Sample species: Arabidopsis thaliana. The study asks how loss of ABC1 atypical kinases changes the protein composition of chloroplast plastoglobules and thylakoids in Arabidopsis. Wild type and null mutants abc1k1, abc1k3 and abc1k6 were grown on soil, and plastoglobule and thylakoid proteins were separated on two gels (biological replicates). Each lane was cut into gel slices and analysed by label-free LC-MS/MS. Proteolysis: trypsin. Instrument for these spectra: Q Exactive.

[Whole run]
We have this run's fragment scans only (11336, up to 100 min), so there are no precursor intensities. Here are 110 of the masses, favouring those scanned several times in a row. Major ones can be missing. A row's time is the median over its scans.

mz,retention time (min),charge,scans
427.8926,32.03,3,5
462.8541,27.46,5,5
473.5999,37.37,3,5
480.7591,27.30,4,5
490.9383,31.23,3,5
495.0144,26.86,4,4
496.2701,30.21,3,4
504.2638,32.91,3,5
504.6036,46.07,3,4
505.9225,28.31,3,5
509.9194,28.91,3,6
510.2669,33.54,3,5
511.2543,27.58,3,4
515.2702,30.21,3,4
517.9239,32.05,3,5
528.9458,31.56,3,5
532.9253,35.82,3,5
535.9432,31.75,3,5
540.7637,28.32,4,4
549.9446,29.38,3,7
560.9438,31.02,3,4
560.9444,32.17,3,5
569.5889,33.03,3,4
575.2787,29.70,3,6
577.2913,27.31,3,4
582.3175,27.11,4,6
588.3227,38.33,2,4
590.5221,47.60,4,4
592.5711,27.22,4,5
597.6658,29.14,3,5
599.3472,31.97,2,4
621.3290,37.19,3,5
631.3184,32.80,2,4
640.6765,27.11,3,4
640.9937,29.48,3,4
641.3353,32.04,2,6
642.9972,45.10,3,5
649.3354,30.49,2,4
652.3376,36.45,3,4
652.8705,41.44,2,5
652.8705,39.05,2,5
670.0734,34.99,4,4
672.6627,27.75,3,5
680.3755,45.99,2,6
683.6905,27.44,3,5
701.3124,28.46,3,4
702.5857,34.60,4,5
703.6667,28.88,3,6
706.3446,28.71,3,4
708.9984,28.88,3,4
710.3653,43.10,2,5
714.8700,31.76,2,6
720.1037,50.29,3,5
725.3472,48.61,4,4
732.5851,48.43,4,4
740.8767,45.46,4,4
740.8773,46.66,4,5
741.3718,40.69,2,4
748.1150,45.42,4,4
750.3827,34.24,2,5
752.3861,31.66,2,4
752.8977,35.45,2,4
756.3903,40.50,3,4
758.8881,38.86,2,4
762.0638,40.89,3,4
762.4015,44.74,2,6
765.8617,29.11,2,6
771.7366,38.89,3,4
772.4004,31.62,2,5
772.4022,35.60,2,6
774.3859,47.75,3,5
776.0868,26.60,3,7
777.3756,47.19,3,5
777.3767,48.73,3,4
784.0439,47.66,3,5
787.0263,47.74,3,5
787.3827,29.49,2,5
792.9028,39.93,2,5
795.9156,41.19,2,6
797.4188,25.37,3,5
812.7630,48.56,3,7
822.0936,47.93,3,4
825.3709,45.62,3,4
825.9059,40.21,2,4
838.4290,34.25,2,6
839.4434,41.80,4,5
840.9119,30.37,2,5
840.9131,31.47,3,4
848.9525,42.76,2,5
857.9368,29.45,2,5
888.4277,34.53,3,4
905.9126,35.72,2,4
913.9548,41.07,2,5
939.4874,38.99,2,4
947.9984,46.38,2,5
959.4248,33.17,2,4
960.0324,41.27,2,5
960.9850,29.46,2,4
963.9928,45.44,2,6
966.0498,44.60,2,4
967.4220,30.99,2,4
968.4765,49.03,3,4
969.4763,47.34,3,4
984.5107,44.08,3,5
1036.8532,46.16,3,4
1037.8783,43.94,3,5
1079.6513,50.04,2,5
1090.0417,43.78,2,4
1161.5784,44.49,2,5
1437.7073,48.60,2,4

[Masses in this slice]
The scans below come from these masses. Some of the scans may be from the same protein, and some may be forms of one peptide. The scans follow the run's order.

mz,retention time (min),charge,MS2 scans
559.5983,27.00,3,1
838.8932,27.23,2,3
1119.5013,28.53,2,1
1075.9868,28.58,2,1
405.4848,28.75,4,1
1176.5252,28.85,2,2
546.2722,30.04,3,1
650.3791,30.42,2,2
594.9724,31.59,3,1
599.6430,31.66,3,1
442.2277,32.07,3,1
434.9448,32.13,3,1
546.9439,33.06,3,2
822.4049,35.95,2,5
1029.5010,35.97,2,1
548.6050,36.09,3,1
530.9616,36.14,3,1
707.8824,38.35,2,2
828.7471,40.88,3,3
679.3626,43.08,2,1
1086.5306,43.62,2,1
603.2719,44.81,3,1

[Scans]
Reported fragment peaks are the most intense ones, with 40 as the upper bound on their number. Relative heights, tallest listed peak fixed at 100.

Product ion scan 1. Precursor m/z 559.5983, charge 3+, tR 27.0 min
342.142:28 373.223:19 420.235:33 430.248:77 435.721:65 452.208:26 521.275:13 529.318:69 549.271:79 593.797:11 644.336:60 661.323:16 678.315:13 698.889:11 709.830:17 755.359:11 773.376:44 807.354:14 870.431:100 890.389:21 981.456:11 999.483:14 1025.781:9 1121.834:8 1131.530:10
Fragment assignments: 373.223 -> y3 +PTR; 430.248 -> y4 +G; 529.318 -> y5 +V; 644.336 -> y6 +D; 773.376 -> y7 +E; 870.431 -> y8 +P; 435.721 -> y8++; 999.483 -> y9 +E; 661.323 -> y12++ +PPQ; 678.315 -> b6; 807.354 -> b7 +E; 755.359 -> y7-H2O; 981.456 -> y9-H2O; 549.271 -> PPPQE internal
Sequences that fit:
1. EEPPPQEPEDVGPTR [very strong]
Protein: NAD(P)H-quinone oxidoreductase subunit U, chloroplastic (ndhU, Q84VQ4)

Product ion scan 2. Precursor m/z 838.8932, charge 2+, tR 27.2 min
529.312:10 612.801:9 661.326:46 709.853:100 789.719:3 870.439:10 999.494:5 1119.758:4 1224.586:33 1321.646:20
Same neutral mass as scan 1, in a different charge state and at about the same time. The peaks in common include that scan's y5, y8 and y12++.
Fragment assignments: 529.312 -> y5; 870.439 -> y8 +PED; 1224.586 -> y11 +PQE; 612.801 -> y11++; 1321.646 -> y12 +P; 661.326 -> y12++; 709.853 -> y13++ +P
Sequences that fit:
1. EEPPPQEPEDVGPTR [strong]
Protein: NAD(P)H-quinone oxidoreductase subunit U, chloroplastic (ndhU, Q84VQ4)

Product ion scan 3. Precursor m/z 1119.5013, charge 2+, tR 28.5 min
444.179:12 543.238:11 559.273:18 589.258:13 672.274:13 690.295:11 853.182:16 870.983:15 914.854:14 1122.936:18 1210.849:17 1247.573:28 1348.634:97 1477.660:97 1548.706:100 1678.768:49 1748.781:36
Fragment assignments: 559.273 -> y5; 1247.573 -> y13; 1348.634 -> y14 +T; 1477.660 -> y15 +E; 1548.706 -> y16 +A; 1748.781 -> y18 +AE; 690.295 -> b7; 543.238 -> b6-H2O
Sequences that fit:
1. SSEVSAEAETEGGSSTAVDEAPK [strong]
Protein: NAD(P)H-quinone oxidoreductase subunit U, chloroplastic (ndhU, Q84VQ4)

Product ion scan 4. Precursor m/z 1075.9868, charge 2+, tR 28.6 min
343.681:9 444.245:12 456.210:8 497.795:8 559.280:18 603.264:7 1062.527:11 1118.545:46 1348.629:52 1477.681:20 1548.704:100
Relative to scan 3, the neutral mass is about 87.03 Da lighter. Shared peaks include that scan's y5, y14, y15 and y16. Moved by the same mass: that scan's b7 to 603.264 (b6 here).
Fragment assignments: 444.245 -> y4; 559.280 -> y5 +D; 1118.545 -> y12; 1348.629 -> y14 +TE; 1477.681 -> y15 +E; 1548.704 -> y16 +A; 603.264 -> b6; 456.210 -> b5-H2O
Sequences that fit:
1. SEVSAEAETEGGSSTAVDEAPK [strong]
Protein: NAD(P)H-quinone oxidoreductase subunit U, chloroplastic (ndhU, Q84VQ4)

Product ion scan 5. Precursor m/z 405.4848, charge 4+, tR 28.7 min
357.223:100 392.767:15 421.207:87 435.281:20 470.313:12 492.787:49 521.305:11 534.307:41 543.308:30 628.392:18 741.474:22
Fragment assignments: 534.307 -> y4; 628.392 -> b5; 741.474 -> b6 +I; 492.787 -> b9++ +AGD; 543.308 -> b10++ +T; 357.223 -> y3-CH4SO
Sequences that fit:
1. FRKPVIAGDTLVM[+15.9949]R [strong]
Protein: 3-hydroxyacyl-[acyl-carrier-protein] dehydratase (At2g22230, Q9SIE3)

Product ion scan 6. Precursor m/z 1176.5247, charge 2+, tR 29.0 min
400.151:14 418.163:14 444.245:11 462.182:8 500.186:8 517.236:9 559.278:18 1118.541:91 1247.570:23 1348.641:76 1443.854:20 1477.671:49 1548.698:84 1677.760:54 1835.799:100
Relative to scan 3, the neutral mass is about 114.05 Da heavier. Shared peaks include scan 3's y5, y13, y14, y15 and y16.
Fragment assignments: 444.245 -> y4; 559.278 -> y5 +D; 1118.541 -> y12; 1247.570 -> y13 +E; 1348.641 -> y14 +T; 1477.671 -> y15 +E; 1548.698 -> y16 +A; 1677.760 -> y17 +E; 1835.799 -> y19 +SA; 418.163 -> b4; 517.236 -> b5 +V; 400.151 -> b4-H2O
Sequences that fit:
1. NSSEVSAEAETEGGSSTAVDEAPK [strong]
Protein: NAD(P)H-quinone oxidoreductase subunit U, chloroplastic (ndhU, Q84VQ4)

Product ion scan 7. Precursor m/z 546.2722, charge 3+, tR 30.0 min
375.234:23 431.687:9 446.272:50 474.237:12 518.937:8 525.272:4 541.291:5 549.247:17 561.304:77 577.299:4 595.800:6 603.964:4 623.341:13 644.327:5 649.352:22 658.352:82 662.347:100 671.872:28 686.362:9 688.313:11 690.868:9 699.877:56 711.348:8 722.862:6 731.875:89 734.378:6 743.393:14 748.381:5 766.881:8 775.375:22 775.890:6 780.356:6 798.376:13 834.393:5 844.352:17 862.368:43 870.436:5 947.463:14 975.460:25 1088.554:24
Fragment assignments: 375.234 -> y3 +LSR; 446.272 -> y4 +A; 561.304 -> y5 +D; 662.347 -> y6 +T; 1088.554 -> y10; 658.352 -> y12++ +AR; 731.875 -> y13++ +M[+15.9949]; 775.375 -> y14++ +S; 549.247 -> b5; 862.368 -> b8 +PES; 431.687 -> b8++; 975.460 -> b9 +L; 644.327 -> y6-H2O; 649.352 -> y12-H2O++; 722.862 -> y13-H2O++; 766.881 -> y14-NH3++; 798.376 -> b8-CH4SO; 844.352 -> b8-H2O; 947.463 -> a9
Sequences that fit:
1. SSM[+15.9949]ARPESLTDALSR [very strong]
Protein: PRA1 family protein B1 (PRA1B1, Q9LYN0)

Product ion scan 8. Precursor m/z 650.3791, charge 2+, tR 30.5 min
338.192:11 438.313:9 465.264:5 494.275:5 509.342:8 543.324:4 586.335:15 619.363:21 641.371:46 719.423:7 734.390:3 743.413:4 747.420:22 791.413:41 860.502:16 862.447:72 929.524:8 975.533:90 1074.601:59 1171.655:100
Fragment assignments: 619.363 -> y5; 734.390 -> y6 +D; 791.413 -> y7 +G; 862.447 -> y8 +A; 975.533 -> y9 +I; 1074.601 -> y10 +V; 1171.655 -> y11 +P; 586.335 -> y11++; 438.313 -> b4; 509.342 -> b5 +A; 641.371 -> prec-H2O++
Sequences that fit:
1. KPVIAGDTLVMR [very strong]
Protein: 3-hydroxyacyl-[acyl-carrier-protein] dehydratase (At2g22230, Q9SIE3)

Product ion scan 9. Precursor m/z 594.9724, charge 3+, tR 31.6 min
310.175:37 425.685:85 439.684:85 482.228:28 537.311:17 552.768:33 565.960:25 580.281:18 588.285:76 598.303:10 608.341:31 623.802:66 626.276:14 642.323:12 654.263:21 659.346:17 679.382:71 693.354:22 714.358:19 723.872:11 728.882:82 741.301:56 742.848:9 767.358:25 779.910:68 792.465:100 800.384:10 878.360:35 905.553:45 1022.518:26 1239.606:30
Fragment assignments: 310.175 -> y2 +YK; 537.311 -> y4 +IN; 608.341 -> y5 +A; 679.382 -> y6 +A; 792.465 -> y7 +L; 905.553 -> y8 +L; 779.910 -> y13++; 565.960 -> y14+++ +H; 741.301 -> b6; 878.360 -> b7 +H; 439.684 -> b7++; 552.768 -> b9++ +LL; 588.285 -> b10++ +A; 623.802 -> b11++ +A; 714.358 -> y12-H2O++
Sequences that fit:
1. SHLENC[+57.0215]HLLAAINYK [very strong]
Protein: Large ribosomal subunit protein uL10c (RPL10, Q9FY50)

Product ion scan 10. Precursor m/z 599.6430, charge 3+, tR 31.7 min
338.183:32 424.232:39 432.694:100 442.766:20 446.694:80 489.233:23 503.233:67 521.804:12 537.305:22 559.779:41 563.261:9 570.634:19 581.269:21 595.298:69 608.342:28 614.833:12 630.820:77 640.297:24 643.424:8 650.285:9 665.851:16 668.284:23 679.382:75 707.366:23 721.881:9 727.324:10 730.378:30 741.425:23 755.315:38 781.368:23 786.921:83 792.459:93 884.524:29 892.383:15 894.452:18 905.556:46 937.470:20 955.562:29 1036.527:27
Compared with scan 9, the neutral mass is about 14.01 Da heavier. Recurring here: that scan's y4, y5, y6, y7 and y8. Moved by the same mass, divided by the ion's charge: scan 9's b6 to 755.315, b7 to 892.383, b7++ to 446.694, b9++ to 559.779, b10++ to 595.298.
Fragment assignments: 537.305 -> y4; 608.342 -> y5 +A; 679.382 -> y6 +A; 792.459 -> y7 +L; 905.556 -> y8 +L; 521.804 -> y9++ +H; 665.851 -> y11++ +NC[+71.0371]; 730.378 -> y12++ +E; 786.921 -> y13++ +L; 570.634 -> y14+++ +H; 338.183 -> b3 +SHL; 581.269 -> b5 +EN; 755.315 -> b6 +C[+71.0371]; 892.383 -> b7 +H; 446.694 -> b7++; 503.233 -> b8++ +L; 559.779 -> b9++ +L; 595.298 -> b10++ +A; 630.820 -> b11++ +A; 563.261 -> b5-H2O; 727.324 -> a6
Sequences that fit:
1. SHLENC[+71.0371]HLLAAINYK [strong]
Protein: Large ribosomal subunit protein uL10c (RPL10, Q9FY50)

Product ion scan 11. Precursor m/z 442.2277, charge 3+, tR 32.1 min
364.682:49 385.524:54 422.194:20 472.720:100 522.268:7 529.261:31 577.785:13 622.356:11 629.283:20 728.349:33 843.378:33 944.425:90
Fragment assignments: 629.283 -> y5; 728.349 -> y6 +V; 364.682 -> y6++; 843.378 -> y7 +D; 422.194 -> y7++; 944.425 -> y8 +T; 472.720 -> y8++; 529.261 -> y9++ +I; 577.785 -> y10++ +P; 385.524 -> y10+++
Sequences that fit:
1. GLPITDVD[-18.0106]HYGR [strong]
Protein: NAD(P)H-quinone oxidoreductase subunit U, chloroplastic (ndhU, Q84VQ4)

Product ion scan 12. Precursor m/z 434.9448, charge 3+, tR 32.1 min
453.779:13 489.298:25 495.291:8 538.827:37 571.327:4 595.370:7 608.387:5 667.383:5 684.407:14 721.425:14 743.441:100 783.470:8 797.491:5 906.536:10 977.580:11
Fragment assignments: 721.425 -> y6; 906.536 -> y7 +K[+57.0215]; 453.779 -> y7++; 977.580 -> y8 +A; 489.298 -> y8++; 538.827 -> y9++ +V; 595.370 -> y10++ +I; 797.491 -> b7
Sequences that fit:
1. LIVAK[+57.0215]NTLVFK [strong]
Protein: Large ribosomal subunit protein uL10c (RPL10, Q9FY50)

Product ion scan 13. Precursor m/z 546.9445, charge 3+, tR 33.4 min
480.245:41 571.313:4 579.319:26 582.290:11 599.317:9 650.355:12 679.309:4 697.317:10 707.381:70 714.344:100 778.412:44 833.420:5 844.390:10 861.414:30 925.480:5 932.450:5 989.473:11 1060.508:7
Fragment assignments: 480.245 -> y4; 579.319 -> y5 +V; 650.355 -> y6 +A; 707.381 -> y7 +G; 778.412 -> y8 +A; 925.480 -> y9 +F; 599.317 -> b5; 714.344 -> b6 +D; 861.414 -> b7 +F; 932.450 -> b8 +A; 989.473 -> b9 +G; 1060.508 -> b10 +A; 582.290 -> b5-NH3; 697.317 -> b6-NH3; 844.390 -> b7-NH3; 833.420 -> a7
Sequences that fit:
1. KLENNDFAGAVFEGK [very strong]
Protein: Large ribosomal subunit protein uL10c (RPL10, Q9FY50)

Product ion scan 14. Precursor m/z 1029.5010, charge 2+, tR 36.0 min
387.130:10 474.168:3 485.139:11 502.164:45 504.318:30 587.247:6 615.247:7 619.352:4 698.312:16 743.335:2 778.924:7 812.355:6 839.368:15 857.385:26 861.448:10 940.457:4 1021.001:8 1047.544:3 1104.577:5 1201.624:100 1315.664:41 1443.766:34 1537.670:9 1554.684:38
Fragment assignments: none made
Sequences that fit: unknown

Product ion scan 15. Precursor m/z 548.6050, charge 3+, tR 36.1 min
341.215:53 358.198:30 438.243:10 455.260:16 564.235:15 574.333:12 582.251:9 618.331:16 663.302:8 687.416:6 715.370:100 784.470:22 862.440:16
Fragment assignments: 341.215 -> y3 +PPK; 455.260 -> y4 +N; 618.331 -> y5 +Y; 715.370 -> y6 +P; 358.198 -> y6++; 862.440 -> y7 +F; 582.251 -> b5; 438.243 -> y4-NH3; 564.235 -> b5-H2O; 663.302 -> b6-H2O
Sequences that fit:
1. STYETVTFPYNPPK [strong]
Protein: Uncharacterized protein (AXX17_At3g46660, A0A384KXG3)

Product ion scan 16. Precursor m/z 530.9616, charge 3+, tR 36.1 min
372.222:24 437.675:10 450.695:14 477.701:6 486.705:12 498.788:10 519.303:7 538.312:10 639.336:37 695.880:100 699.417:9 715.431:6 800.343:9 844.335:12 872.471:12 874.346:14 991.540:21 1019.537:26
Fragment assignments: 372.222 -> y4; 538.312 -> y9++; 639.336 -> y11++ +SD; 695.880 -> y12++ +I
Sequences that fit:
1. TVISDRPLW[+3.9949]FPGAK [very weak]
Protein: Chlorophyll a-b binding protein CP29.2, chloroplastic (LHCB4.2, Q9XF88), if the peptide is right

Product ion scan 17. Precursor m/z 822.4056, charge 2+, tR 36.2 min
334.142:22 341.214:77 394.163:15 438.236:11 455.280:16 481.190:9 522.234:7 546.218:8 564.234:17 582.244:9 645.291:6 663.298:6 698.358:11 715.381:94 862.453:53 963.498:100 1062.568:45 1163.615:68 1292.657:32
The same neutral mass as scan 15, in a different charge state and at about the same time. The peaks in common include scan 15's b5, y6 and y7.
Fragment assignments: 715.381 -> y6; 862.453 -> y7 +F; 963.498 -> y8 +T; 1062.568 -> y9 +V; 1163.615 -> y10 +T; 1292.657 -> y11 +E; 582.244 -> b5; 438.236 -> y4-NH3; 698.358 -> y6-NH3; 334.142 -> b3-H2O; 564.234 -> b5-H2O; 663.298 -> b6-H2O; 394.163 -> TYE internal; 522.234 -> FPYN internal
Sequences that fit:
1. STYETVTFPYNPPK [very strong]
Protein: Uncharacterized protein (AXX17_At3g46660, A0A384KXG3)

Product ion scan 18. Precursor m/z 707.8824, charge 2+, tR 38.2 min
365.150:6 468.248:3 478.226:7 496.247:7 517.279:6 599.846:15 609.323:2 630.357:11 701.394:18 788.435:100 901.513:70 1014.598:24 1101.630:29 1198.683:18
Fragment assignments: 517.279 -> y4; 630.357 -> y5 +L; 701.394 -> y6 +A; 788.435 -> y7 +S; 901.513 -> y8 +I; 1014.598 -> y9 +L; 1101.630 -> y10 +S; 1198.683 -> y11 +P; 599.846 -> y11++; 496.247 -> b5-H2O; 609.323 -> b6-H2O
Sequences that fit:
1. ESPSLISALNVER [very strong]
Protein: NAD(P)H-quinone oxidoreductase subunit U, chloroplastic (ndhU, Q84VQ4)

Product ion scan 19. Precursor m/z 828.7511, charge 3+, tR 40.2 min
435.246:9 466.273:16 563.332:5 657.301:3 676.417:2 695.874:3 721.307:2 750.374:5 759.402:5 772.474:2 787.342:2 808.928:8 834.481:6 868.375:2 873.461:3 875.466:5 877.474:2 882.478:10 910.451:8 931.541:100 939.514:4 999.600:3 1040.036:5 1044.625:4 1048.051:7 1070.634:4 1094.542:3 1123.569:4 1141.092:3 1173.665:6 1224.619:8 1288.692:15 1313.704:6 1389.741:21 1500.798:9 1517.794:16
Fragment assignments: 563.332 -> y4; 676.417 -> y5 +I; 834.481 -> y7 +SA; 931.541 -> y8 +P; 466.273 -> y8++; 1044.625 -> y9 +I; 1173.665 -> y10 +E; 1288.692 -> y11 +D; 1389.741 -> y12 +T; 1517.794 -> y13 +Q; 759.402 -> y13++; 882.478 -> y15++ +FV; 1048.051 -> y17++ +W[+31.9898]L; 721.307 -> b6; 868.375 -> b7 +F; 873.461 -> y15-H2O++; 657.301 -> b6-CH4SO
Sequences that fit:
1. GM[+15.9949]NAW[+31.9898]LFVQTDEIPSAIKPYR [strong]
Protein: Large ribosomal subunit protein uL10c (RPL10, Q9FY50)

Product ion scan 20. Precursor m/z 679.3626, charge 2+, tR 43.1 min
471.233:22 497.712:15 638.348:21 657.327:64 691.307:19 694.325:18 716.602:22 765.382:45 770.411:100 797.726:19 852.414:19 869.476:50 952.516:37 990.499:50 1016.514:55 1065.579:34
Fragment assignments: 657.327 -> y5; 770.411 -> y6 +L; 869.476 -> y7 +V; 1016.514 -> y8 +M[+15.9949]; 952.516 -> y8-CH4SO; 471.233 -> b4-H2O
Sequences that fit:
1. EVIM[+15.9949]VLM[+31.9898]AYIK [very weak]
Protein: Large ribosomal subunit protein uL10c (RPL10, Q9FY50), if the peptide is right

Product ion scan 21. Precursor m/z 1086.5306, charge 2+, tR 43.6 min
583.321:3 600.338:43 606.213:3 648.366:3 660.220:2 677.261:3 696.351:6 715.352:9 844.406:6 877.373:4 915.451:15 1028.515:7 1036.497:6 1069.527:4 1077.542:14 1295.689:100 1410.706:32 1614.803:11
Fragment assignments: 877.373 -> y7; 1295.689 -> b11; 1410.706 -> b12 +D; 1614.803 -> b14 +FG; 1077.542 -> prec-H2O++
Sequences that fit:
1. KVEDTKPKTHMDFGYTM[+15.9949]K [weak]
Protein: Uncharacterized protein (AN1_LOCUS14580, A0A654FDI1), if the peptide is right

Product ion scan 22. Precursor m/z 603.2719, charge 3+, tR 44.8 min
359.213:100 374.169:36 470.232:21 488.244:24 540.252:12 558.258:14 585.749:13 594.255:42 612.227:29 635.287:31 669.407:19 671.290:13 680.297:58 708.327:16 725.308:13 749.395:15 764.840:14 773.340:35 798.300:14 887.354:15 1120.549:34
Fragment assignments: 488.244 -> y4; 635.287 -> y5 +M[+15.9949]; 887.354 -> y7 +D[+23.9581]I; 680.297 -> y11++; 773.340 -> y12++ +W; 470.232 -> y4-H2O; 671.290 -> y11-H2O++; 374.169 -> PFE internal; 612.227 -> PFEVD[+23.9581] internal; 725.308 -> PFEVD[+23.9581]I internal
Sequences that fit:
1. YVWPFEVDIM[+15.9949]EPSR, carrying an aluminium ion in place of three protons (+23.958 Da) at an undetermined site [weak]
Protein: NAD(P)H-quinone oxidoreductase subunit U, chloroplastic (ndhU, Q84VQ4), if the peptide is right

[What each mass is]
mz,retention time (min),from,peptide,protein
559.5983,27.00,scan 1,EEPPPQEPEDVGPTR,ndhU
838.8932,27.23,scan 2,EEPPPQEPEDVGPTR,ndhU
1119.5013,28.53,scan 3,SSEVSAEAETEGGSSTAVDEAPK,ndhU
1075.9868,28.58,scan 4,SEVSAEAETEGGSSTAVDEAPK,ndhU
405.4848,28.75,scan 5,FRKPVIAGDTLVM[+15.9949]R,3-hydroxyacyl-[acyl-carrier-protein] dehydratase (Q9SIE3)
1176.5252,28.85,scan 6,NSSEVSAEAETEGGSSTAVDEAPK,ndhU
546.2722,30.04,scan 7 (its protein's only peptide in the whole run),SSM[+15.9949]ARPESLTDALSR,PRA1B1 (rests on one peptide)
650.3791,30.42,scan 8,KPVIAGDTLVMR,3-hydroxyacyl-[acyl-carrier-protein] dehydratase (Q9SIE3)
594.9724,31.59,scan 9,SHLENC[+57.0215]HLLAAINYK,RPL10
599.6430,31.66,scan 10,SHLENC[+71.0371]HLLAAINYK,RPL10
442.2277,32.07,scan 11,GLPITDVD[-18.0106]HYGR,ndhU
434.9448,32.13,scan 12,LIVAK[+57.0215]NTLVFK,RPL10
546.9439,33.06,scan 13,KLENNDFAGAVFEGK,RPL10
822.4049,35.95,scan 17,STYETVTFPYNPPK,Uncharacterized protein (A0A384KXG3)
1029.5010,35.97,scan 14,not assigned,-
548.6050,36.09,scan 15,STYETVTFPYNPPK,Uncharacterized protein (A0A384KXG3)
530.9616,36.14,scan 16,TVISDRPLW[+3.9949]FPGAK (only a guess),"LHCB4.2, if the peptide is right"
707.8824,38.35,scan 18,ESPSLISALNVER,ndhU
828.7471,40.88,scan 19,GM[+15.9949]NAW[+31.9898]LFVQTDEIPSAIKPYR,RPL10
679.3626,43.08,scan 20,EVIM[+15.9949]VLM[+31.9898]AYIK (only a guess),"RPL10, if the peptide is right"
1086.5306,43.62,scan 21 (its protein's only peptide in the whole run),KVEDTKPKTHMDFGYTM[+15.9949]K (uncertain),"Uncharacterized protein (A0A654FDI1), if the peptide is right (rests on one peptide)"
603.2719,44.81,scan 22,"YVWPFEVDIM[+15.9949]EPSR and an aluminium ion in place of three protons (+23.958 Da), position not fixed by the fragments (only a guess)","ndhU, if the peptide is right"

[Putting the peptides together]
- Scans 1, 2, 3, 4, 6, 11 and 18: 6 peptides of NAD(P)H-quinone oxidoreductase subunit U, chloroplastic (ndhU, Q84VQ4). These scans cover residues 48-84, 88-99 and 182-196 of its 218 residues. Scan 22 may belong here too.
- Scans 5 and 8: 2 peptides of 3-hydroxyacyl-[acyl-carrier-protein] dehydratase (At2g22230, Q9SIE3). These scans cover residues 168-181 of its 220 residues.
- Scans 9, 10, 12, 13 and 19: 4 peptides of Large ribosomal subunit protein uL10c (RPL10, Q9FY50). These scans cover residues 57-71, 91-101, 117-137 and 144-158 of its 220 residues. Scan 20 may belong here too.